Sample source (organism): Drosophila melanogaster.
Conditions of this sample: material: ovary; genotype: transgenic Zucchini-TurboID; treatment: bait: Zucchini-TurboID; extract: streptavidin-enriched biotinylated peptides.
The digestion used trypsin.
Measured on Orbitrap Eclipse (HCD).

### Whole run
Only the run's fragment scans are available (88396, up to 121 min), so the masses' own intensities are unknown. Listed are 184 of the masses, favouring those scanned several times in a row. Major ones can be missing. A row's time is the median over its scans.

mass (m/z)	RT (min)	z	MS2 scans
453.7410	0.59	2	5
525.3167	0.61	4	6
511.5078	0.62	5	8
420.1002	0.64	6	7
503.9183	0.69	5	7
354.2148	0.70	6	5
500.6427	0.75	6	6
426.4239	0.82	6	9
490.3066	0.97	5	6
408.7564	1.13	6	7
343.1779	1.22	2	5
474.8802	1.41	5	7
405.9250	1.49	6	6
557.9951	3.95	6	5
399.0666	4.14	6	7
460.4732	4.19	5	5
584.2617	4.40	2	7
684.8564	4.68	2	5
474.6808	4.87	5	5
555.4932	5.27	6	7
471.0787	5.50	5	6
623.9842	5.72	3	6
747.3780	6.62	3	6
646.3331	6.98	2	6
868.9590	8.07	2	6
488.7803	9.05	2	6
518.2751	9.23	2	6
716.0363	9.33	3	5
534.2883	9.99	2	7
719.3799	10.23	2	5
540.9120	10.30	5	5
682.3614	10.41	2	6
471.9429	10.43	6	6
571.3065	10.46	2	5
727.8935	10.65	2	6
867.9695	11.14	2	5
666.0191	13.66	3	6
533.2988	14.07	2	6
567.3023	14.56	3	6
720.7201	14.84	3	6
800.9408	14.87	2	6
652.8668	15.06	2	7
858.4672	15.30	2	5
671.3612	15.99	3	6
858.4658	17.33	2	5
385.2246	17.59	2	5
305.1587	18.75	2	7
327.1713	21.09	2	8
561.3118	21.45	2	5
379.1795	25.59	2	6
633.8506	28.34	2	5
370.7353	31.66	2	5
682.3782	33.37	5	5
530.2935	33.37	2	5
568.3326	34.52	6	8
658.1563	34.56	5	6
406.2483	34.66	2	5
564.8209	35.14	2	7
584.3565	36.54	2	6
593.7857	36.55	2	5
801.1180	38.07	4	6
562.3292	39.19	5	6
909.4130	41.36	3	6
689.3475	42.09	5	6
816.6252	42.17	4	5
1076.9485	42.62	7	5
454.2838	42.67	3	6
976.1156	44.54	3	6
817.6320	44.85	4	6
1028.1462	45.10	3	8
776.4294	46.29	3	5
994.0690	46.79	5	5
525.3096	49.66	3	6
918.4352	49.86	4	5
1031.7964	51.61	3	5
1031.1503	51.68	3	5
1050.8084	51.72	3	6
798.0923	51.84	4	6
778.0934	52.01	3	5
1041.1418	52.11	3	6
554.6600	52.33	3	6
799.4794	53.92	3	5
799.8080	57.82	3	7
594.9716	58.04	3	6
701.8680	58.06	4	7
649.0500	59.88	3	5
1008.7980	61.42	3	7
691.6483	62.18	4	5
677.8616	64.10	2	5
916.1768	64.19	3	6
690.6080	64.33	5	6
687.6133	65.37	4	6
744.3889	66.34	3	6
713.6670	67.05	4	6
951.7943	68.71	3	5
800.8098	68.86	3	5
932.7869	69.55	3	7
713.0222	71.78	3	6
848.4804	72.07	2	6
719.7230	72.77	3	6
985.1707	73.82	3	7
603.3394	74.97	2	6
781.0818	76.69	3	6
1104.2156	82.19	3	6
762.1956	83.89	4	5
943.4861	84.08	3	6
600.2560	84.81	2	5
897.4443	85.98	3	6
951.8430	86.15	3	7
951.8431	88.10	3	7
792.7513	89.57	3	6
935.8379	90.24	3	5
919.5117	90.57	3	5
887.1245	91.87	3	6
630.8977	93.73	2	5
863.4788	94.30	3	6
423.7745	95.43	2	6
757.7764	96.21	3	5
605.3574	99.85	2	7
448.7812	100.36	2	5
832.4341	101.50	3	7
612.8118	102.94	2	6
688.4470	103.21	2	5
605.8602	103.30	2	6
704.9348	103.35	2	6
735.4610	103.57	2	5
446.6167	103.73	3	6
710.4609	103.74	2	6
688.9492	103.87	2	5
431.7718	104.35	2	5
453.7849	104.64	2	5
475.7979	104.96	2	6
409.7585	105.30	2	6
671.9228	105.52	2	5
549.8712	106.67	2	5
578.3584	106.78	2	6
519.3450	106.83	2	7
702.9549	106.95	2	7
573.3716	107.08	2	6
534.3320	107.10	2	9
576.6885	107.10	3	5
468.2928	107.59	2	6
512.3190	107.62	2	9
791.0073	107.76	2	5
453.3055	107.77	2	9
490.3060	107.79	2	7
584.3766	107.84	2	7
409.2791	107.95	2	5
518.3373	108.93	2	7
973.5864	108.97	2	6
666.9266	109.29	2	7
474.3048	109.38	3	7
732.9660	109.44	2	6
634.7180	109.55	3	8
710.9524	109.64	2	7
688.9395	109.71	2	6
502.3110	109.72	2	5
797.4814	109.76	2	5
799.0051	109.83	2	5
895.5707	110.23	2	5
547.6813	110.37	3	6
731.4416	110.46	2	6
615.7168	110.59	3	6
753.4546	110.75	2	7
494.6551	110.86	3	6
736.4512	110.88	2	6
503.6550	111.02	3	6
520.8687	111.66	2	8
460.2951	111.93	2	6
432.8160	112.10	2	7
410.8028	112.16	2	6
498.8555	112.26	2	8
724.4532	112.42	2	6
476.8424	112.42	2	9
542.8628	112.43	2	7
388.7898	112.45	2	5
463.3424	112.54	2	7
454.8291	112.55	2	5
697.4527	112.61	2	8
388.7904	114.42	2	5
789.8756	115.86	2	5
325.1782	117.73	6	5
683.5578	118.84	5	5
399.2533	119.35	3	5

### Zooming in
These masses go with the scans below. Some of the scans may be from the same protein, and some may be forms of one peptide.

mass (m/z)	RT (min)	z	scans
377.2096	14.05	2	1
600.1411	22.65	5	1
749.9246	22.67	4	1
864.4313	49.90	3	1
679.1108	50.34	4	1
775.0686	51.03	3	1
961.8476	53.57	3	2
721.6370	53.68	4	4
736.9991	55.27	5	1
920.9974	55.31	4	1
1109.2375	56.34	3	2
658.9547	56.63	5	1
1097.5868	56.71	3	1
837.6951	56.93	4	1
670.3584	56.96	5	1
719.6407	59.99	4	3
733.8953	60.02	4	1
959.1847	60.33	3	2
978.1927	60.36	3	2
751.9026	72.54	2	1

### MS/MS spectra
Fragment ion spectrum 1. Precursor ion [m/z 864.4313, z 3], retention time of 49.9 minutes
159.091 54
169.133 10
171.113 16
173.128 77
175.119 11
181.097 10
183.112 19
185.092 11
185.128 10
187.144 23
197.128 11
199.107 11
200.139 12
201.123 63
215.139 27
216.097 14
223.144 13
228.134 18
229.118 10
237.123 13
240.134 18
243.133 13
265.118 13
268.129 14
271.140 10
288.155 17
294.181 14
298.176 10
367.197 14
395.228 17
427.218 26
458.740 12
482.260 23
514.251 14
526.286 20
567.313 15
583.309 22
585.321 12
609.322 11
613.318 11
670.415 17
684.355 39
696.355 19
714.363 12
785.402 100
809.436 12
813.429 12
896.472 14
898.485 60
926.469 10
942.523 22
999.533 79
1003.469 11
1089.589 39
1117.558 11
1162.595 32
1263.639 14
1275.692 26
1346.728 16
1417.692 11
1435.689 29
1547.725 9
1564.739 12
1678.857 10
Possible peptides:
- SLSPTVEVTLEGDTYTLTTTSTFK	90%
Peak labels:
y7+: 785.402
y9+: 999.533
a2+: 173.128
b2+: 201.123
y8+: 898.485
y6+: 684.355
y10+: 1162.595
y13+: 1435.689
internal-TL: 215.139
internal-PTVE: 427.218
y4+: 482.260
internal-TL-CO: 187.144
y5+: 583.309
internal-PTVEV: 526.286
b7-H2O+: 696.355
b2-H2O+: 183.112
b3+: 288.155
y3+: 395.228
internal-PT-CO: 171.113
b6-H2O+: 567.313
b4-H2O+: 367.197
y2+: 294.181
y11+: 1263.639
b9-H2O+: 896.472
internal-TY-CO: 237.123
internal-LE: 243.133
internal-TY: 265.118
b7+: 714.363
b6+: 585.321
y14+: 1564.739
b8+: 813.429
internal-SP: 185.092
y13-H2O+: 1417.692
internal-PT: 199.107
internal-TL-H2O: 197.128
internal-VE: 229.118
internal-PT-H2O: 181.097
internal-LSP: 298.176

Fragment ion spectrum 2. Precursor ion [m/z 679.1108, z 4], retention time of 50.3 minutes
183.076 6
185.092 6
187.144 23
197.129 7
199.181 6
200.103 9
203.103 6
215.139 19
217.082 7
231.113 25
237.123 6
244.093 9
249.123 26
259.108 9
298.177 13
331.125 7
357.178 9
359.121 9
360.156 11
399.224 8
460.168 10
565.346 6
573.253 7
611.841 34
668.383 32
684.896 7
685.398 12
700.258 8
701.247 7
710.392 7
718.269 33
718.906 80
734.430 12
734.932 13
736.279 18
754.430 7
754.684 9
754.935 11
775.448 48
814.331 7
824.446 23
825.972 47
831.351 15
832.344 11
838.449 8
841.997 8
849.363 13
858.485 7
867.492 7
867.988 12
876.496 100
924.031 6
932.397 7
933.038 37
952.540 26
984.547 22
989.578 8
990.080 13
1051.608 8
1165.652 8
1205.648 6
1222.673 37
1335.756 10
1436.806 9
Possible peptides:
- EFTDNELITTLTIGNVKC[+57.0215]VRVYK	99%
Peak labels:
y15++: 876.496
y12++: 718.906
y13++: 775.448
y14++: 825.972
y16++: 933.038
y10+: 1222.673
y10++: 611.841
b6-H2O+: 718.269
y11++: 668.383
y7+: 952.540
a2+: 249.123
internal-IT-CO: 187.144
y6+: 824.446
internal-IT: 215.139
b6+: 736.279
b7-H2O+: 831.351
y17++ iso1: 990.080
b7+: 849.363
y15-NH3++: 867.988
b7-NH3+: 832.344
b3-H2O+: 360.156
internal-TDNE: 460.168
y11+: 1335.756
internal-NEL: 357.178
y12+: 1436.806
internal-DNE: 359.121
internal-NE: 244.093
b2-H2O+: 259.108
y8+: 1051.608
y9+: 1165.652
y17++: 989.578
y15-H2O++: 867.492
internal-TDN: 331.125
y12-NH3++: 710.392
internal-TD: 217.082
internal-IT-H2O: 197.129
y4+: 565.346
y16-H2O++: 924.031
internal-TT: 203.103
internal-TT-H2O: 185.092
y10-NH3+: 1205.648

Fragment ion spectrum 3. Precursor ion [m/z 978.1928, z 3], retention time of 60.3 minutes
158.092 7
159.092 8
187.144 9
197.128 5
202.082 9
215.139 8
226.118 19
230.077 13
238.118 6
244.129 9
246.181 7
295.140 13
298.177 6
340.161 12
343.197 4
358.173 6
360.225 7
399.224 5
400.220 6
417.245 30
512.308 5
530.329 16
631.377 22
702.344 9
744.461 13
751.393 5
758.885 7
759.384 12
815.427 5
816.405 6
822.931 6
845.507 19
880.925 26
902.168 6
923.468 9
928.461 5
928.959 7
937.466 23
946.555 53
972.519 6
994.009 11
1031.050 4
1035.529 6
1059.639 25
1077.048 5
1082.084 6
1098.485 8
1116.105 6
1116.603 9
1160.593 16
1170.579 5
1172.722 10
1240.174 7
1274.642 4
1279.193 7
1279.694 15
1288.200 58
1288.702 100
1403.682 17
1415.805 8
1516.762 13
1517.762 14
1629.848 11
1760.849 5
Possible peptides:
- [+57.0215]-GDKPTTIVREFTDNELITTLTIGNVK	50%
- GD[+57.0215]KPTTIVREFTDNELITTLTIGNVK	10%
- GDK[+57.0215]PTTIVREFTDNELITTLTIGNVK	5%
The doubt is over which residue is modified.
Peak labels for the leading candidate:
y23++ iso1: 1288.702
y23++: 1288.200
y9+: 946.555
y4+: 417.245
b15++: 880.925
y10+: 1059.639
b16++: 937.466
y6+: 631.377
y8+: 845.507
y5+: 530.329
y23-NH3++: 1279.694
b13+: 1517.762
b2+: 230.077
y7+: 744.461
b13++: 759.384
b3-H2O+: 340.161
b17++: 994.009
y11+: 1172.722
internal-DK: 244.129
a2+: 202.082
internal-TI-CO: 187.144
y13+: 1415.805
internal-TI: 215.139
y2+: 246.181
y23-H2O++: 1279.193
b16-NH3++: 928.959
y3+: 360.225
b14++: 816.405
b3+: 358.173
b18-H2O++: 1035.529
precursor-NH3+++: 972.519
y4-NH3+: 400.220
y19++: 1082.084
b16-H2O++: 928.461
internal-PTTIV: 512.308
internal-TI-H2O: 197.128
b15+: 1760.849
y3-NH3+: 343.197

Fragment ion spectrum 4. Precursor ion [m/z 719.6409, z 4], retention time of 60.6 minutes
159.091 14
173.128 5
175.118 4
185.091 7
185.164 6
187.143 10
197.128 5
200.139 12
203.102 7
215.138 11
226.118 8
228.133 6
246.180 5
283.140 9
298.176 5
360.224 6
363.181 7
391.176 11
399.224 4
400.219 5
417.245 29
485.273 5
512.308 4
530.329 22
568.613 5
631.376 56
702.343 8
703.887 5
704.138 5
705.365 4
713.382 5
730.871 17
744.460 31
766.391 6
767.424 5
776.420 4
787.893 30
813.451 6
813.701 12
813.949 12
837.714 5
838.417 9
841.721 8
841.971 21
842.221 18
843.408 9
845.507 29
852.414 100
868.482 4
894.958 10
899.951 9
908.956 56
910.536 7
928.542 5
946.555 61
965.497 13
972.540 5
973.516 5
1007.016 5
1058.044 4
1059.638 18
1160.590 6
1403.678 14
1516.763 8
Possible peptides:
- GDKPTTIVREFTDNELITTLTIGNVK	99%
Peak labels:
b15++: 852.414
y9+: 946.555
y6+: 631.376
b16++: 908.956
y7+: 744.460
b14++: 787.893
y8+: 845.507
y4+: 417.245
y5+: 530.329
y10+: 1059.638
b13++: 730.871
b17++: 965.497
internal-TI: 215.138
internal-TI-CO: 187.143
b16-H2O++: 899.951
b3-H2O+: 283.140
b15-H2O++: 843.408
internal-TT: 203.102
internal-TT-H2O: 185.091
y3+: 360.224
y2+: 246.180
internal-TI-H2O: 197.128
y4-NH3+: 400.219
b7+: 713.382
b18-H2O++: 1007.016
b15+++: 568.613
y9-H2O+: 928.542
internal-PTTIV: 512.308

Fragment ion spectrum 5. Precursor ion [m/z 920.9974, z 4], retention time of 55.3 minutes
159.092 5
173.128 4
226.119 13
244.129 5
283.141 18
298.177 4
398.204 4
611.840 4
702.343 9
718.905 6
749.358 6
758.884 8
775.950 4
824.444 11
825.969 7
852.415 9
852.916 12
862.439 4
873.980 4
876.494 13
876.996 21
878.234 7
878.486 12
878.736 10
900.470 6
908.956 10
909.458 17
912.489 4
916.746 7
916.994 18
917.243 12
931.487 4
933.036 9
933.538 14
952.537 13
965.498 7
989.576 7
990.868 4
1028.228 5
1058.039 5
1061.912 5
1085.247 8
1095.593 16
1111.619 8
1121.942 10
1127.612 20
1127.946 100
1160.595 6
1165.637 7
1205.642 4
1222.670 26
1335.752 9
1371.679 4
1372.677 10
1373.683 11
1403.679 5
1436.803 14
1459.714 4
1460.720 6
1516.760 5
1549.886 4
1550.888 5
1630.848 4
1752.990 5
Compared with scan 4, this peptide measures about 805.43 Da heavier. Recurring here: that scan's b15++, b16++ and b17++. Moved by the same mass: that scan's y4+ to 1222.670 (y10+ here), y5+ to 1335.752 (y11+ here), y6+ to 1436.803 (y12+ here), y7+ to 1549.886 (y13+ here).
Possible peptides:
- GDKPTTIVREFTDNELITTLTIGNVKC[+57.0215]VRVYK	90%
Peak labels:
y10+: 1222.670
y15++ iso1: 876.996
y29+++: 1127.612
b3-H2O+: 283.141
precursor-NH3++++ iso1: 916.994
b16++ iso1: 909.458
y12+: 1436.803
y16++ iso1: 933.538
y7+: 952.537
y15++: 876.494
b15++ iso1: 852.916
precursor-NH3++++ iso2: 917.243
y6+: 824.444
b16++: 908.956
y11+: 1335.752
y16++: 933.036
b15++: 852.415
y17++: 989.576
b17++: 965.498
precursor-NH3++++: 916.746
y14++: 825.969
y12++: 718.905
b19-NH3++: 1058.039
y13+ iso1: 1550.888
y10-NH3+: 1205.642
y13+: 1549.886
y10++: 611.840
b4+: 398.204

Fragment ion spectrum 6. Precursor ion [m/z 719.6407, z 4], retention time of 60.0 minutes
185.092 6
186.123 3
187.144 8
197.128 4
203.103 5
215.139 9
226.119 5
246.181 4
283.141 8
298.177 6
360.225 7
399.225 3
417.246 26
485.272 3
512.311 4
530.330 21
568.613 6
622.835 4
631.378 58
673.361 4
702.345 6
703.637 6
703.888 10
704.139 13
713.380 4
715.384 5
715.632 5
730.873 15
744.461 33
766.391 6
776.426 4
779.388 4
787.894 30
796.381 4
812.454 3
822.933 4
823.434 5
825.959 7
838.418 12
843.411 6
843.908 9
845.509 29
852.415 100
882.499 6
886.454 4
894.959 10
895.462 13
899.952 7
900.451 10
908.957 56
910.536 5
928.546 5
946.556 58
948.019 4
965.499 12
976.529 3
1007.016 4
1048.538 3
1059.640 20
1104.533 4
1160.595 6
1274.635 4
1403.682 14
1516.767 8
Same precursor as scan 4. Shared peaks include scan 4's y3+, y4+, y5+, y6+, y7+, y8+, y9+ and y10+.
Possible peptides:
- GDKPTTIVREFTDNELITTLTIGNVK	99%
Peak labels:
b15++: 852.415
y9+: 946.556
y6+: 631.378
b16++: 908.957
y7+: 744.461
b14++: 787.894
y8+: 845.509
y4+: 417.246
y5+: 530.330
y10+: 1059.640
b13++: 730.873
b17++: 965.499
b16-NH3++: 900.451
b15-NH3++: 843.908
internal-TI: 215.139
internal-TI-CO: 187.144
b3-H2O+: 283.141
b16-H2O++: 899.952
y3+: 360.225
b15+++: 568.613
b15-H2O++: 843.411
internal-TT-H2O: 185.092
y9-H2O+: 928.546
precursor-NH3++++: 715.384
precursor-NH3++++ iso1: 715.632
internal-TT: 203.103
y2+: 246.181
internal-TI-H2O: 197.128
b18-H2O++: 1007.016
internal-PTTIV: 512.311
b11++: 622.835
b7+: 713.380
b14-NH3++: 779.388
b12++: 673.361
b8+: 812.454

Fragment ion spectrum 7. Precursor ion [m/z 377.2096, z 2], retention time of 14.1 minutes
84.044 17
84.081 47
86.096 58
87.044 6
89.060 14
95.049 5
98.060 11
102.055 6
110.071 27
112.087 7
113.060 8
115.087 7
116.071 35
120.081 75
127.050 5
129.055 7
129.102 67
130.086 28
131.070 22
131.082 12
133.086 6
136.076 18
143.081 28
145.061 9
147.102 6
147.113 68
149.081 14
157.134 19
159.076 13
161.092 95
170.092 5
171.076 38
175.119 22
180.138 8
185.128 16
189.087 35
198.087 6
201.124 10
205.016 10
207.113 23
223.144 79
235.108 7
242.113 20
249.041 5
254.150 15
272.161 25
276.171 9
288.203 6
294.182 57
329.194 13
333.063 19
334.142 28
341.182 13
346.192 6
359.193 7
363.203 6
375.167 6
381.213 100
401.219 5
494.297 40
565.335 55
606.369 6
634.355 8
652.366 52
Possible peptides:
- TSAISFK	99%
Peak labels:
y3+: 381.213
a2+: 161.092
imm(F): 120.081
y1+: 147.113
y1-H2O+: 129.102
imm(L/I): 86.096
y2+: 294.182
y5+: 565.335
y6+: 652.366
imm(K-NH3): 84.081
y4+: 494.297
b2-H2O+: 171.076
b2+: 189.087
y1-NH3+: 130.086
internal-SAI: 272.161
internal-SF-CO: 207.113
b3-H2O+: 242.113
internal-AI-CO: 157.134
internal-AI: 185.128
internal-SAI-H2O: 254.150
internal-SA: 159.076
internal-SA-CO: 131.082
internal-IS: 201.124
y2-H2O+: 276.171
y6-H2O+: 634.355
internal-SF: 235.108
internal-SAIS: 359.193
y3-H2O+: 363.203

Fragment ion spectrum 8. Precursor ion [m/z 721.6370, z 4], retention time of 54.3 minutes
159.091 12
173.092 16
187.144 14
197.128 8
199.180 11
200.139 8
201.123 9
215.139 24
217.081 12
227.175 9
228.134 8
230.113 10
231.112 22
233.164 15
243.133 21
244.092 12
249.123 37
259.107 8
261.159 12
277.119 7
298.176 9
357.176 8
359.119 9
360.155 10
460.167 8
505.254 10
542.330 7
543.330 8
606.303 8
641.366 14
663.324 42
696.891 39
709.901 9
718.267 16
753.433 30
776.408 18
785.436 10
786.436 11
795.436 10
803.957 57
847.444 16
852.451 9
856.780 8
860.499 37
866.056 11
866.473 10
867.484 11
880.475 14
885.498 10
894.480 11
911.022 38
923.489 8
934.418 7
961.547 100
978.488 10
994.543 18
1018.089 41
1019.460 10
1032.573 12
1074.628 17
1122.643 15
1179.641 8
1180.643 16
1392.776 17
Against scan 2, the neutral mass is about 170.10 Da heavier. Shifted by that mass, divided by the ion's charge: scan 2's y6+ to 994.543 (y8+ here), y7+ to 1122.643 (y9+ here), y10+ to 1392.776 (y12+ here), y10++ to 696.891 (y12++ here), y11++ to 753.433 (y13++ here).
Possible peptides:
- EFTDNELITTLTIGNVKC[+57.0215]VRVYKAV	90%
Peak labels:
y17++: 961.547
y14++: 803.957
y18++: 1018.089
y12++: 696.891
y16++: 911.022
a2+: 249.123
y15++: 860.499
y13++: 753.433
internal-IT: 215.139
internal-EL: 243.133
y8+: 994.543
y19++: 1074.628
y12+: 1392.776
b6-H2O+: 718.267
y9+: 1122.643
internal-IT-CO: 187.144
y17+++: 641.366
internal-TD: 217.081
internal-NE: 244.092
internal-LI-CO: 199.180
y14-NH3++: 795.436
b3-H2O+: 360.155
internal-DNE: 359.119
internal-LI: 227.175
b2-H2O+: 259.107
internal-NEL: 357.176
internal-IT-H2O: 197.128
internal-KA: 200.139
internal-TDNE: 460.167
b2+: 277.119
Apparently also in the isolation window: TMVQGGGTFGTFMAIGTGIRC[+57.0215] [z=3] - y4+ 505.254, y5+ 606.303, y6+ 663.324, y7+ 776.408, y8+ 847.444, y9+ 978.488

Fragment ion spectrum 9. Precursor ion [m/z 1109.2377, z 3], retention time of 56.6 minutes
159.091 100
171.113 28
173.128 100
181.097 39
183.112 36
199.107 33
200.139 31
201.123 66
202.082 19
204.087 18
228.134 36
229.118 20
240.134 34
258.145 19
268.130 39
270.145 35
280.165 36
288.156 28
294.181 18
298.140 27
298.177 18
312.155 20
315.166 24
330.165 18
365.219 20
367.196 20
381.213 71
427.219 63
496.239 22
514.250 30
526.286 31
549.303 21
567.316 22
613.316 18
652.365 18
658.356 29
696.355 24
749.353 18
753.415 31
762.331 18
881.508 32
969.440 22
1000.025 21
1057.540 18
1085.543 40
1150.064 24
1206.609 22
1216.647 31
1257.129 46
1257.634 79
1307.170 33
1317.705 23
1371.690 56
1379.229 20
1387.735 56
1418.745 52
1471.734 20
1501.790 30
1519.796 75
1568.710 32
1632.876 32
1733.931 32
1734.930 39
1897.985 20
Against scan 1, this peptide measures about 734.42 Da heavier. The peaks in common include that scan's b2+, b3+ and y2+. Shifted by that mass: that scan's y5+ to 1317.705 (y12+ here), y6+ to 1418.745 (y13+ here), y7+ to 1519.796 (y14+ here), y8+ to 1632.876 (y15+ here), y9+ to 1733.931 (y16+ here).
Possible peptides:
- SLSPTVEVTLEGDTYTLTTTSTFKTSAISFK	99%
Peak labels:
a2+: 173.128
y23++ iso1: 1257.634
y14+: 1519.796
y3+: 381.213
b2+: 201.123
internal-PTVE: 427.219
y13+: 1418.745
y23++: 1257.129
y20++: 1085.543
internal-PT-H2O: 181.097
y16+ iso1: 1734.930
b2-H2O+: 183.112
internal-LSP-H2O: 280.165
b3-H2O+: 270.145
internal-PT: 199.107
y8+: 881.508
y15+: 1632.876
y16+: 1733.931
y11+: 1216.647
internal-PTVEV: 526.286
y7+: 753.415
y14-H2O+: 1501.790
b3+: 288.156
internal-PT-CO: 171.113
y21++: 1150.064
b7-H2O+: 696.355
y12+: 1317.705
y22++: 1206.609
b6-H2O+: 567.316
internal-VE: 229.118
internal-TVE-H2O: 312.155
b4-H2O+: 367.196
internal-LSP: 298.177
internal-TVE: 330.165
y2+: 294.181
y6+: 652.365

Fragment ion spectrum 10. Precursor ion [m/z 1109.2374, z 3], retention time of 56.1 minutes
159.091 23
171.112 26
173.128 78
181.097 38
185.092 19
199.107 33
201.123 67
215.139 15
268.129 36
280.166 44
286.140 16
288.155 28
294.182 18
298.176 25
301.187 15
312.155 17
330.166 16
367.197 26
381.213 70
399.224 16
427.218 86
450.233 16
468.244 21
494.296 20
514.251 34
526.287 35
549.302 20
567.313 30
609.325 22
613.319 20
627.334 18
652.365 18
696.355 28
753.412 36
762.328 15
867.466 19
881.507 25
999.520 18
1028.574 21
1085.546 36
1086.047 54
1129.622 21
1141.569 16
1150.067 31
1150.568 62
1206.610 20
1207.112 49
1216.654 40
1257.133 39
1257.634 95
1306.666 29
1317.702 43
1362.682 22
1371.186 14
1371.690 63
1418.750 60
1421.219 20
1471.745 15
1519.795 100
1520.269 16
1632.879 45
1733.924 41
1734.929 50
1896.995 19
The same precursor as scan 9 and at about the same time. The peaks in common include scan 9's y13+, y14+, y15+, y16+, y20++, y21++, y22++ and y23++.
Possible peptides:
- SLSPTVEVTLEGDTYTLTTTSTFKTSAISFK	99%
Peak labels:
y14+: 1519.795
y23++ iso1: 1257.634
internal-PTVE: 427.218
a2+: 173.128
y3+: 381.213
b2+: 201.123
y21++ iso1: 1150.568
y13+: 1418.750
y20++ iso1: 1086.047
y16+ iso1: 1734.929
y22++ iso1: 1207.112
y15+: 1632.879
internal-LSP-H2O: 280.166
y12+: 1317.702
y16+: 1733.924
y11+: 1216.654
y23++: 1257.133
internal-PT-H2O: 181.097
y20++: 1085.546
y7+: 753.412
internal-SPT-H2O: 268.129
internal-PTVEV: 526.287
internal-PT: 199.107
y21++: 1150.067
b6-H2O+: 567.313
y24++: 1306.666
b7-H2O+: 696.355
b3+: 288.155
internal-PT-CO: 171.112
b4-H2O+: 367.197
y8+: 881.507
internal-LSP: 298.176
y25-NH3++: 1362.682
b5-H2O+: 468.244
y9+: 1028.574
y10+: 1129.622
y22++: 1206.610
y4+: 494.296
y16++: 867.466
y17+: 1896.995
internal-SP: 185.092
y6+: 652.365
y2+: 294.182
internal-PTVEVT: 627.334
y18++: 999.520
internal-TVE-H2O: 312.155
internal-SPT: 286.140
internal-TVE: 330.166
internal-LSPT: 399.224
internal-TL: 215.139
y25++: 1371.186

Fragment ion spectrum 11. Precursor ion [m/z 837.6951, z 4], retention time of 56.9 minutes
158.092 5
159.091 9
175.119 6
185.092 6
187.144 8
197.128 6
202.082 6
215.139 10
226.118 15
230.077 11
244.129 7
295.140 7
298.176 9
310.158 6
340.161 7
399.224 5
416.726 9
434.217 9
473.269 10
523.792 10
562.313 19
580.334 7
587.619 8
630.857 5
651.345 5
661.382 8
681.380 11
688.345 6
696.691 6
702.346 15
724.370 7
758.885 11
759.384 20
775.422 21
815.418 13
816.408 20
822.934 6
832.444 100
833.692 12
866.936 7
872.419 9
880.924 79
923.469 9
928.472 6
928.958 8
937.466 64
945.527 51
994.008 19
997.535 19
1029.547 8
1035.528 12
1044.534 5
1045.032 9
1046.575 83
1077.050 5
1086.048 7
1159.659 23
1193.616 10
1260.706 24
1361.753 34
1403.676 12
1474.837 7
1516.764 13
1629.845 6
Possible peptides:
- [+57.0215]-GDKPTTIVREFTDNELITTLTIGNVKC[+57.0215]VR	65%
Peak labels:
y7+: 832.444
y9+: 1046.575
b15++: 880.924
b16++: 937.466
y8+: 945.527
y12+: 1361.753
y11+: 1260.706
y10+: 1159.659
y6+: 775.422
b14++: 816.408
b13++: 759.384
y4+: 562.313
b17++: 994.008
y26+++: 997.535
y7-NH3+: 815.418
b18-H2O++: 1035.528
b2+: 230.077
y12++: 681.380
y8++: 473.269
y9++: 523.792
internal-TI: 215.139
b21-NH3++: 1193.616
b15-NH3++: 872.419
y3+: 434.217
y7++: 416.726
b18++ iso1: 1045.032
internal-TI-CO: 187.144
y9-NH3+: 1029.547
b16-NH3++: 928.958
b15+++: 587.619
y5+: 661.382
y10++: 580.334
b3-H2O+: 340.161
internal-DK: 244.129
y13+: 1474.837
b19-H2O++: 1086.048
a2+: 202.082
internal-TI-H2O: 197.128
y1+: 175.119
b18+++: 696.691
y11++: 630.857
b11++: 651.345
y1-NH3+: 158.092
b18++: 1044.534

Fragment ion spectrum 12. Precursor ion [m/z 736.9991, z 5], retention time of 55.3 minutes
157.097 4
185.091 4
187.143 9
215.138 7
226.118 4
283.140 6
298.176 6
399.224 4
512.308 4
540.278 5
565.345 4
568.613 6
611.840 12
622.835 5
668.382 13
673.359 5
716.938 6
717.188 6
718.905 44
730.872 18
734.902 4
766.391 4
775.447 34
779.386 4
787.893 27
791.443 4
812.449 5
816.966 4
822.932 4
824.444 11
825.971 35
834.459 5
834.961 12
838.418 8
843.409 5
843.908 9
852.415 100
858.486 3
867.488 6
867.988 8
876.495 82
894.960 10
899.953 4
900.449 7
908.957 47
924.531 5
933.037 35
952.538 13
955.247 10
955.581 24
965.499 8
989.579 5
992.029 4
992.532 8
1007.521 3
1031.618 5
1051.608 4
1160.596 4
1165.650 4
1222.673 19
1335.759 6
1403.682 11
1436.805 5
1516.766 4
Same neutral mass as scan 5, in a different charge state and at about the same time. The peaks in common include that scan's y10++, y11+, y12+, y12++, y14++, y15++, y16++ and y17++.
Possible peptides:
- GDKPTTIVREFTDNELITTLTIGNVKC[+57.0215]VRVYK	99%
Peak labels:
b15++: 852.415
y15++: 876.495
b16++: 908.957
y12++: 718.905
y16++: 933.037
y14++: 825.971
y13++: 775.447
b14++: 787.893
y10+: 1222.673
b13++: 730.872
y11++: 668.382
y7+: 952.538
y10++: 611.840
y6+: 824.444
b15-NH3++: 843.908
internal-TI-CO: 187.143
b17++: 965.499
y15-NH3++: 867.988
b16-NH3++: 900.449
internal-TI: 215.138
y15-H2O++: 867.488
b3-H2O+: 283.140
y11+: 1335.759
b15+++: 568.613
y17++: 989.579
b11++: 622.835
b15-H2O++: 843.409
y12+: 1436.805
b8+: 812.449
y16-NH3++: 924.531
b12++: 673.359
y9+: 1165.650
y8+: 1051.608
b14-NH3++: 779.386
y14-H2O++: 816.966
b16-H2O++: 899.953
y4+: 565.345
internal-PTTIV: 512.308

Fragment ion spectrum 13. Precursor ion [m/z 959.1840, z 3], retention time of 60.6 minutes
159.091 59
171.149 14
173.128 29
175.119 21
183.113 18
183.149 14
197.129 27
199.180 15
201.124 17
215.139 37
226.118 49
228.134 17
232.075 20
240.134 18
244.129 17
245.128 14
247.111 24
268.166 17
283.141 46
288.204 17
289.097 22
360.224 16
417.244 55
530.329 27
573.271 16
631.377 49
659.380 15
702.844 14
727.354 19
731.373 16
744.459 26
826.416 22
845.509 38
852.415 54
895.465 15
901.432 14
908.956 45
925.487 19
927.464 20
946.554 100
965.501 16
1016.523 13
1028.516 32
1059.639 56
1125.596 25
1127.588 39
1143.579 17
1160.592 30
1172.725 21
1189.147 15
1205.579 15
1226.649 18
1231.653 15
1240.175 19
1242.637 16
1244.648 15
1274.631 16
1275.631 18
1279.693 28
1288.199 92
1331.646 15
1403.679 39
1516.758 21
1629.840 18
The same neutral mass as scan 6, at another charge. Shared peaks include that scan's y3+, y4+, y5+, y6+, y7+, y8+, y9+ and y10+.
Possible peptides:
- GDKPTTIVREFTDNELITTLTIGNVK	90%
Peak labels:
y9+: 946.554
y23++: 1288.199
y10+: 1059.639
y4+: 417.244
b15++: 852.415
y6+: 631.377
b3-H2O+: 283.141
b16++: 908.956
y8+: 845.509
internal-TI: 215.139
y23-NH3++: 1279.693
internal-TI-H2O: 197.129
y5+: 530.329
y7+: 744.459
y11+: 1172.725
b11-H2O+: 1226.649
internal-DK: 244.129
y3+: 360.224
b17++: 965.501
y21++: 1189.147

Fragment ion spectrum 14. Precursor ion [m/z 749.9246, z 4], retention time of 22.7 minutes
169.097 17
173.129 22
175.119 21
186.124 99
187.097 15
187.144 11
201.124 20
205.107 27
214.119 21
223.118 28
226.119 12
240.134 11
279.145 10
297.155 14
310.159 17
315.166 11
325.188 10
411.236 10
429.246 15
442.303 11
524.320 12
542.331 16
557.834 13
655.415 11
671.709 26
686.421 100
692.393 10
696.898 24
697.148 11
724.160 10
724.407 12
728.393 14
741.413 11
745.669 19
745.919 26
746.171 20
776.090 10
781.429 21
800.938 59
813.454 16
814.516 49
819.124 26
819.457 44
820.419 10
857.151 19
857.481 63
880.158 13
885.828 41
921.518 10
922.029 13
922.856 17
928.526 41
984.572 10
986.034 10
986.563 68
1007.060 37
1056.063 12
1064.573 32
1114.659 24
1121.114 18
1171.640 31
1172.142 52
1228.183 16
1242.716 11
Possible peptides:
- NVKSIITLDGNKLTQEQKGDKPTTIVR	99%
Peak labels:
y6+: 686.421
a2+: 186.124
y9+: 986.563
y15++: 857.481
y14++: 800.938
y21++ iso1: 1172.142
y7+: 814.516
y22+++ iso1: 819.457
y25+++: 928.526
y24+++: 885.828
y18++: 1007.060
y19++: 1064.573
y21++: 1171.640
precursor-NH3++++ iso1: 745.919
y22+++: 819.124
y18+++: 671.709
y10+: 1114.659
internal-SI-CO: 173.129
b2+: 214.119
y1+: 175.119
y21+++: 781.429
precursor-NH3++++ iso2: 746.171
internal-SI: 201.124
precursor-NH3++++: 745.669
y20++: 1121.114
b5+: 542.331
y22++: 1228.183
b4+: 429.246
b20+++: 728.393
y10++: 557.834
b5-H2O+: 524.320
y19-NH3++: 1056.063
b6+: 655.415
y13-H2O++: 741.413
y11+: 1242.716
internal-KSII: 442.303
y16++: 921.518
b9+: 984.572
b4-H2O+: 411.236
b3-NH3+: 325.188

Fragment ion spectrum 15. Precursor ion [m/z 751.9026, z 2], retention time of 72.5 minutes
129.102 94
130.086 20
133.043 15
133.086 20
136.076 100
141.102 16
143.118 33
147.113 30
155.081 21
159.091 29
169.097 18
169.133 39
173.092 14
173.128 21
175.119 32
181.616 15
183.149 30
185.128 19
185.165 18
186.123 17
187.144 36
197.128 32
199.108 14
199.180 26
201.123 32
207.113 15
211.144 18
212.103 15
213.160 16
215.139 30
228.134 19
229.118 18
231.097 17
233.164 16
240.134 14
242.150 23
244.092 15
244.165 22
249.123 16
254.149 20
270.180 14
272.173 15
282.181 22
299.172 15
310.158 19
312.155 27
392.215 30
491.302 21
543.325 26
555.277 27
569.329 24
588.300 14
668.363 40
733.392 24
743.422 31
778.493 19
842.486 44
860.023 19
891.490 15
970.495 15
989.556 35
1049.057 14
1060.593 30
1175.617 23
Possible peptides:
- VDLDAFVTLAWPR	99%
Peak labels:
y7+: 842.486
y8+: 989.556
y1+: 175.119
y6+: 743.422
y9+: 1060.593
imm(W): 159.091
y10+: 1175.617
y2+: 272.173

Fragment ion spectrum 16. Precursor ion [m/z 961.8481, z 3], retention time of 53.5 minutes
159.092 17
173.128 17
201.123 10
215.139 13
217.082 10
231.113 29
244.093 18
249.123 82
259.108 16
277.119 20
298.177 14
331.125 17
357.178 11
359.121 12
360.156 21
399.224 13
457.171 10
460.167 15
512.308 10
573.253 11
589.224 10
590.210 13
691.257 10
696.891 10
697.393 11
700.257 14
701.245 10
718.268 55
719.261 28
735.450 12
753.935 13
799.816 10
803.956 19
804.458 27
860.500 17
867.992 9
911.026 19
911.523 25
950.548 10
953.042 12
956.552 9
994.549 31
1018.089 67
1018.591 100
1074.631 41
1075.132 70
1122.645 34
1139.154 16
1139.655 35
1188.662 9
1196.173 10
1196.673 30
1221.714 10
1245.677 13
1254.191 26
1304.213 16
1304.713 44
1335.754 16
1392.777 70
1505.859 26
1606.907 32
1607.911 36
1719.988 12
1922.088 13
The same neutral mass as scan 8, in a different charge state. The peaks in common include that scan's y9+, y12+, y12++, y14++, y15++, y16++, y18++ and y19++.
Possible peptides:
- EFTDNELITTLTIGNVKC[+57.0215]VRVYKAV	99%
Peak labels:
y18++ iso1: 1018.591
a2+: 249.123
y19++ iso1: 1075.132
y12+: 1392.777
y18++: 1018.089
b6-H2O+: 718.268
y23++ iso1: 1304.713
y19++: 1074.631
y14+ iso1: 1607.911
y20++ iso1: 1139.655
y9+: 1122.645
y14+: 1606.907
y8+: 994.549
y14++ iso1: 804.458
y13+: 1505.859
y16++ iso1: 911.523
b3-H2O+: 360.156
b2+: 277.119
y16++: 911.026
y14++: 803.956
internal-NE: 244.093
y15++: 860.500
internal-TDN: 331.125
y20++: 1139.154
b2-H2O+: 259.108
y23++: 1304.213
y11+: 1335.754
internal-TDNE: 460.167
y17+: 1922.088
internal-IT: 215.139
b5-NH3+: 590.210
y6+: 735.450
y17-NH3++: 953.042
internal-DNE: 359.121
y15+: 1719.988
internal-NEL: 357.178
y12++ iso1: 697.393
b5-H2O+: 589.224
y12++: 696.891
y10+: 1221.714
y21++: 1196.173
internal-TD: 217.082

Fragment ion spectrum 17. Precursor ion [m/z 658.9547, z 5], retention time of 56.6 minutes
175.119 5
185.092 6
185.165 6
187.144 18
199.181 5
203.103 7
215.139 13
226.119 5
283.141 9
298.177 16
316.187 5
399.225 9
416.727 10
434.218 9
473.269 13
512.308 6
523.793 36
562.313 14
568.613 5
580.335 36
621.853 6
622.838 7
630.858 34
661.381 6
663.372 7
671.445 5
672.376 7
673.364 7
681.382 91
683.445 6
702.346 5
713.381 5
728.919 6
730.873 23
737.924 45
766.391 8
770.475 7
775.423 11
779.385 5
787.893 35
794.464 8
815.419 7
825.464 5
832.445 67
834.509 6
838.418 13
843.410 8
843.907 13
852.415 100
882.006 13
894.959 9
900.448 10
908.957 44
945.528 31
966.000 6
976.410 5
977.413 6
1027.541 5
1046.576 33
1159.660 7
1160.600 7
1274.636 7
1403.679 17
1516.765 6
Compared with scan 12, this peptide measures about 390.22 Da lighter. Shared peaks include that scan's b11++, b12++, b13++, b14++, b15++, b15+++ and b16++. Shifted by that mass: that scan's y4+ to 175.119 (y1+ here), y6+ to 434.218 (y3+ here), y7+ to 562.313 (y4+ here), y8+ to 661.381 (y5+ here), y9+ to 775.423 (y6+ here).
Possible peptides:
- GDKPTTIVREFTDNELITTLTIGNVKC[+57.0215]VR	99%
Peak labels:
b15++: 852.415
y12++: 681.382
y7+: 832.445
y13++: 737.924
b16++: 908.957
y9++: 523.793
y10++: 580.335
b14++: 787.893
y11++: 630.858
y9+: 1046.576
y8+: 945.528
b13++: 730.873
internal-TI-CO: 187.144
internal-TTI-H2O: 298.177
y4+: 562.313
b15-NH3++: 843.907
internal-TI: 215.139
y8++: 473.269
y6+: 775.423
y7++: 416.727
b16-NH3++: 900.448
b3-H2O+: 283.141
y3+: 434.218
y14++: 794.464
b15-H2O++: 843.410
y10+: 1159.660
y12-H2O++: 672.376
y7-NH3+: 815.419
b12++: 673.364
internal-TT: 203.103
b11++: 622.838
y13-H2O++: 728.919
internal-PTTIV: 512.308
y5+: 661.381
y11-H2O++: 621.853
internal-TT-H2O: 185.092
internal-TTI: 316.187
b14-NH3++: 779.385
b15+++: 568.613
b7+: 713.381
y1+: 175.119

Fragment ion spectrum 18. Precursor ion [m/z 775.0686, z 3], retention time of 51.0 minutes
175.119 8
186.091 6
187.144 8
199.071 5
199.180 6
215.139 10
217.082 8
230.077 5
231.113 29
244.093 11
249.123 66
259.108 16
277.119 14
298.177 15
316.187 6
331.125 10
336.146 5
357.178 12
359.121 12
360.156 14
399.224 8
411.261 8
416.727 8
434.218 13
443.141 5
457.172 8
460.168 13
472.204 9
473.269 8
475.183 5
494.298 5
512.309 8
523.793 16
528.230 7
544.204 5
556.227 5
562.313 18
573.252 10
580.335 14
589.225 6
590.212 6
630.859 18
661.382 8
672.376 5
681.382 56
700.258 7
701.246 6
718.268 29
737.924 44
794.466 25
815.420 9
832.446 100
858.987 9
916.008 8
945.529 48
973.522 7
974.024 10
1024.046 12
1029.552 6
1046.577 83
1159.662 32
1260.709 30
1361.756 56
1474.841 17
Relative to scan 2, the neutral mass is about 390.23 Da lighter. Moved by the same mass: scan 2's y4+ to 175.119 (y1+ here), y6+ to 434.218 (y3+ here), y7+ to 562.313 (y4+ here), y8+ to 661.382 (y5+ here), y10+ to 832.446 (y7+ here).
Possible peptides:
- EFTDNELITTLTIGNVKC[+57.0215]VR	99%
Peak labels:
y7+: 832.446
y9+: 1046.577
a2+: 249.123
y12++: 681.382
y12+: 1361.756
y8+: 945.529
y13++: 737.924
y10+: 1159.662
y11+: 1260.709
b6-H2O+: 718.268
y14++: 794.466
y4+: 562.313
y11++: 630.859
y13+: 1474.841
y9++: 523.793
b2-H2O+: 259.108
internal-ITT-H2O: 298.177
b3-H2O+: 360.156
y10++: 580.335
b2+: 277.119
y3+: 434.218
internal-TDNE: 460.168
internal-DNE: 359.121
internal-NEL: 357.178
y18++: 1024.046
internal-NE: 244.093
internal-IT: 215.139
y17++ iso1: 974.024
internal-TDN: 331.125
y7-NH3+: 815.420
y15++: 858.987
internal-DNEL: 472.204
y8++: 473.269
y5+: 661.382
internal-TD: 217.082
y16++: 916.008
internal-IT-CO: 187.144
y7++: 416.727
y1+: 175.119
y17++: 973.522
b5-H2O+: 589.225
y9-NH3+: 1029.552
internal-ITT: 316.187
b5-NH3+: 590.212
y12-H2O++: 672.376
internal-DN: 230.077
b4-H2O+: 475.183
internal-TD-H2O: 199.071

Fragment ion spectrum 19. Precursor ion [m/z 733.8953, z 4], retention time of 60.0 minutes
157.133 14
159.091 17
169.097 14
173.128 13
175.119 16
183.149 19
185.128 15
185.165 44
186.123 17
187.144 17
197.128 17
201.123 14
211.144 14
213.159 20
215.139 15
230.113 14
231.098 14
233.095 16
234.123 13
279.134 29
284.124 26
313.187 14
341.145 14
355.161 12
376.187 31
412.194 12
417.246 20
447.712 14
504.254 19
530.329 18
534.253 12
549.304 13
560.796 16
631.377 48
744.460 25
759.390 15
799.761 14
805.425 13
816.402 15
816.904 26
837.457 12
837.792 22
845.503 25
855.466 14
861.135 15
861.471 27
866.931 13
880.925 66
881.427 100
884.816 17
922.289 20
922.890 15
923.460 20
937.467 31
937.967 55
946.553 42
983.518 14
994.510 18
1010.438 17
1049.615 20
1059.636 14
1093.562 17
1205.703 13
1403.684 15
Possible peptides:
- [+57.0215]-GDKPTTIVREFTDNELITTLTIGNVK	20%
- GDK[+57.0215]PTTIVREFTDNELITTLTIGNVK	10%
The doubt is over which residue is modified.
Peak labels for the leading candidate:
b15++ iso1: 881.427
b15++: 880.925
b16++ iso1: 937.967
y6+: 631.377
y9+: 946.553
b16++: 937.467
b14++ iso1: 816.904
y7+: 744.460
y8+: 845.503
y4+: 417.246
y5+: 530.329
b14++: 816.402
b13++: 759.390
y10+: 1059.636
b3-NH3+: 341.145

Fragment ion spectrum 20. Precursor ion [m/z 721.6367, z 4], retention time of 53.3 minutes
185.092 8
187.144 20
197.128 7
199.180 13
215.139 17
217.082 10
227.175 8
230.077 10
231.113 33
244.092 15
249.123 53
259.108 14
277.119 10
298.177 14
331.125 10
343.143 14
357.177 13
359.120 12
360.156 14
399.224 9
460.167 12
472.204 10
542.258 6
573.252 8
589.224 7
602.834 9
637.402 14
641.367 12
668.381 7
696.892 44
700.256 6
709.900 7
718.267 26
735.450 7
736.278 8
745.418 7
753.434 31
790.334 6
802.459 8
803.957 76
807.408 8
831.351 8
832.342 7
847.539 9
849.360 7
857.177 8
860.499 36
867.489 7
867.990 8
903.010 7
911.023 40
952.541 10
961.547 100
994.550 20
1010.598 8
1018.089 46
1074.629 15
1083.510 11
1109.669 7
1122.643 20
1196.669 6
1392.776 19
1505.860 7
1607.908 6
Same precursor as scan 8. The peaks in common include scan 8's y13++, y14++, y15++, y16++, y17++, y17+++, y18++ and y19++.
Possible peptides:
- EFTDNELITTLTIGNVKC[+57.0215]VRVYKAV	99%
Peak labels:
y17++: 961.547
y14++: 803.957
a2+: 249.123
y18++: 1018.089
y12++: 696.892
y16++: 911.023
y15++: 860.499
y13++: 753.434
b6-H2O+: 718.267
y8+: 994.550
y9+: 1122.643
internal-IT-CO: 187.144
y12+: 1392.776
internal-IT: 215.139
y19++: 1074.629
internal-NE: 244.092
b3-H2O+: 360.156
b2-H2O+: 259.108
internal-LI-CO: 199.180
internal-NEL: 357.177
internal-DNE: 359.120
internal-TDNE: 460.167
y17+++: 641.367
internal-TD: 217.082
internal-DN: 230.077
internal-TDN: 331.125
b2+: 277.119
internal-DNEL: 472.204
y17-H2O++: 952.541
b6+: 736.278
b7-H2O+: 831.351
internal-LI: 227.175
y11++: 668.381
y6+: 735.450
y13+: 1505.860
b5-H2O+: 589.224
b7+: 849.360
internal-IT-H2O: 197.128
b7-NH3+: 832.342

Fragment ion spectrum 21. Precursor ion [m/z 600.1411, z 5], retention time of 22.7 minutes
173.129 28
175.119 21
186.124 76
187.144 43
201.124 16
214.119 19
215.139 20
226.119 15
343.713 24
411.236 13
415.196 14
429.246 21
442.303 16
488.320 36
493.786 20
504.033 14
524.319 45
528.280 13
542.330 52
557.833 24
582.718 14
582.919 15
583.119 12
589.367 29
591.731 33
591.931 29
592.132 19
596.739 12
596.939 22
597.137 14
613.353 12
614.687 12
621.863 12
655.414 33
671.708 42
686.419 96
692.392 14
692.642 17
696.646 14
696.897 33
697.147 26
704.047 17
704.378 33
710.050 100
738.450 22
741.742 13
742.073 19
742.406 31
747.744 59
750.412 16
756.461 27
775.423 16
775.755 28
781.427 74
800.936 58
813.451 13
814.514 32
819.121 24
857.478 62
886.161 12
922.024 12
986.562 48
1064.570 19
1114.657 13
Same neutral mass as scan 14, at another charge and at about the same time. The peaks in common include scan 14's y10+, y10++, y14++, y15++, y18+++, y19++, y21+++ and y22+++.
Possible peptides:
- NVKSIITLDGNKLTQEQKGDKPTTIVR	99%
Peak labels:
y19+++: 710.050
y6+: 686.419
a2+: 186.124
y21+++: 781.427
y15++: 857.478
y20+++: 747.744
y14++: 800.936
b5+: 542.330
y9+: 986.562
b5-H2O+: 524.319
internal-IT-CO: 187.144
y18+++: 671.708
y4+: 488.320
b6+: 655.414
y7+: 814.514
y5+: 589.367
internal-SI-CO: 173.129
b7+: 756.461
y22+++: 819.121
y10++: 557.833
y6++: 343.713
b7-H2O+: 738.450
precursor-NH3^5 iso1: 596.939
y1+: 175.119
b4+: 429.246
y9++: 493.786
internal-IT: 215.139
y19++: 1064.570
b2+: 214.119
internal-SI: 201.124
y13++: 750.412
internal-KSII: 442.303
internal-DGNK: 415.196
precursor-NH3^5 iso2: 597.137
y10+: 1114.657
b4-H2O+: 411.236
precursor-NH3^5: 596.739
y11++: 621.863
y11-NH3++: 613.353
y16+++: 614.687

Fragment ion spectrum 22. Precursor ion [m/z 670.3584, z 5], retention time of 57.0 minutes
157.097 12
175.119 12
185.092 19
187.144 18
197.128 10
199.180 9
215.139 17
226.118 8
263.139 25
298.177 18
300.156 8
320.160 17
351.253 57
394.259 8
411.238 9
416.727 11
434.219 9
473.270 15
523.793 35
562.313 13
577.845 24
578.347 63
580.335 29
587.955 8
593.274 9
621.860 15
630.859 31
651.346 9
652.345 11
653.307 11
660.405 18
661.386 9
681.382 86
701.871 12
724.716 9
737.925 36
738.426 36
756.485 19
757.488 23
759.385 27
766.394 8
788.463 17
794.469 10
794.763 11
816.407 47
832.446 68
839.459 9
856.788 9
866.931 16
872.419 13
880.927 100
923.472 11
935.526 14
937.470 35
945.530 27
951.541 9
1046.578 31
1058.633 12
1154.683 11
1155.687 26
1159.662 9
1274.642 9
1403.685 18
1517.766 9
Possible peptides:
- [+57.0215]-GDKPTTIVREFTDNELITTLTIGNVKC[+57.0215]VR	45%
- GDK[+57.0215]PTTIVREFTDNELITTLTIGNVKC[+57.0215]VR	15%
The doubt is over which residue is modified.
Peak labels for the leading candidate:
b15++: 880.927
y12++: 681.382
y7+: 832.446
b14++: 816.407
y13++ iso1: 738.426
y13++: 737.925
b16++: 937.470
y9++: 523.793
y9+: 1046.578
y11++: 630.859
y10++: 580.335
y8+: 945.530
b13++: 759.385
internal-TI-CO: 187.144
b6-H2O++: 320.160
internal-TI: 215.139
y8++: 473.270
y4+: 562.313
b15-NH3++: 872.419
b12++: 701.871
y1+: 175.119
y7++: 416.727
internal-TI-H2O: 197.128
y14++: 794.469
b13+: 1517.766
y10+: 1159.662
y5+: 661.386
b11++: 651.346
y3+: 434.219
internal-PTT: 300.156

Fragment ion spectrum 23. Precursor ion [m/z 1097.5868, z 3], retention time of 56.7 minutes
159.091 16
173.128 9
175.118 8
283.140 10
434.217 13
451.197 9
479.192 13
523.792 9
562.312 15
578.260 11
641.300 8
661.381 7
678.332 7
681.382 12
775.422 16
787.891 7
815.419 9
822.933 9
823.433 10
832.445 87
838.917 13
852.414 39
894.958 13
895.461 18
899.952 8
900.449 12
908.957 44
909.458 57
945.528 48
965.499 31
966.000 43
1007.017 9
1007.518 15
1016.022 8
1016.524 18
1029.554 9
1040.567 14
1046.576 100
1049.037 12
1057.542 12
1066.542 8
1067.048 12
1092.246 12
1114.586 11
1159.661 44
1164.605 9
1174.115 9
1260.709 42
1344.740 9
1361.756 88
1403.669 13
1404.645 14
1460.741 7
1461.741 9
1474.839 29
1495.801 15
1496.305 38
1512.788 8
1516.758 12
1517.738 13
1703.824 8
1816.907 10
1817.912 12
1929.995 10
The same neutral mass as scan 17, at another charge and at about the same time. Shared peaks include that scan's y5+, y6+, y7+, y8+, y9+, y9++, y10+ and y12++.
Possible peptides:
- GDKPTTIVREFTDNELITTLTIGNVKC[+57.0215]VR	99%
Peak labels:
y9+: 1046.576
y12+: 1361.756
y7+: 832.445
b16++ iso1: 909.458
y8+: 945.528
y10+: 1159.661
b16++: 908.957
b17++ iso1: 966.000
y11+: 1260.709
b15++: 852.414
y26++ iso1: 1496.305
b17++: 965.499
y13+: 1474.839
b18++ iso1: 1016.524
y6+: 775.422
b18-NH3++: 1007.518
y26++: 1495.801
y4+: 562.312
y3+: 434.217
b19-H2O++: 1057.542
y12++: 681.382
b16-NH3++: 900.449
b16+ iso1: 1817.912
b19++ iso1: 1067.048
b3-H2O+: 283.140
b16+: 1816.907
b17+: 1929.995
y9-NH3+: 1029.554
b18-H2O++: 1007.017
b21-H2O++: 1164.605
b13+ iso1: 1461.741
y12-NH3+: 1344.740
y9++: 523.792
y7-NH3+: 815.419
b18++: 1016.022
y1+: 175.118
b19++: 1066.542
b16-H2O++: 899.952
b15+: 1703.824
b13+: 1460.741
b14++: 787.891
y5+: 661.381

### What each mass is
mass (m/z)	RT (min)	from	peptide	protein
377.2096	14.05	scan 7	TSAISFK	fabp
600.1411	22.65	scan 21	NVKSIITLDGNKLTQEQKGDKPTTIVR	fabp
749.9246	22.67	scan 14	NVKSIITLDGNKLTQEQKGDKPTTIVR	fabp
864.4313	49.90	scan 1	SLSPTVEVTLEGDTYTLTTTSTFK	fabp
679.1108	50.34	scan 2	EFTDNELITTLTIGNVKC[+57.0215]VRVYK	fabp
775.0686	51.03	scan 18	EFTDNELITTLTIGNVKC[+57.0215]VR	fabp
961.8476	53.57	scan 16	EFTDNELITTLTIGNVKC[+57.0215]VRVYKAV	fabp
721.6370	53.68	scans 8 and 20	EFTDNELITTLTIGNVKC[+57.0215]VRVYKAV	fabp
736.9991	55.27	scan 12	GDKPTTIVREFTDNELITTLTIGNVKC[+57.0215]VRVYK	fabp
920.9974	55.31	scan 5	GDKPTTIVREFTDNELITTLTIGNVKC[+57.0215]VRVYK	fabp
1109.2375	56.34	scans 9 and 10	SLSPTVEVTLEGDTYTLTTTSTFKTSAISFK	fabp
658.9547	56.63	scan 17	GDKPTTIVREFTDNELITTLTIGNVKC[+57.0215]VR	fabp
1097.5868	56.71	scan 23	GDKPTTIVREFTDNELITTLTIGNVKC[+57.0215]VR	fabp
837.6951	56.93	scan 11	[+57.0215]-GDKPTTIVREFTDNELITTLTIGNVKC[+57.0215]VR (uncertain)	fabp, if the peptide is right
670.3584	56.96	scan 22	[+57.0215]-GDKPTTIVREFTDNELITTLTIGNVKC[+57.0215]VR (only a guess)	fabp, if the peptide is right
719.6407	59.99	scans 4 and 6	GDKPTTIVREFTDNELITTLTIGNVK	fabp
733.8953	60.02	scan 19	[+57.0215]-GDKPTTIVREFTDNELITTLTIGNVK (only a guess)	fabp, if the peptide is right
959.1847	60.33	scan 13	GDKPTTIVREFTDNELITTLTIGNVK	fabp
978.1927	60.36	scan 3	[+57.0215]-GDKPTTIVREFTDNELITTLTIGNVK (uncertain)	fabp, if the peptide is right
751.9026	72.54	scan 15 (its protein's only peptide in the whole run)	VDLDAFVTLAWPR	GCS2beta (rests on one peptide)

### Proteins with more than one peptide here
- Scans 1, 2, 4, 5, 6, 7, 8, 9, 10, 12, 13, 14, 16, 17, 18, 20, 21 and 23: 10 peptides of Fatty acid-binding protein, muscle (fabp, Q9VGM2). These scans cover residues 35-65 and 79-130 of its 130 residues. Scans 3, 11, 19 and 22 may belong here too.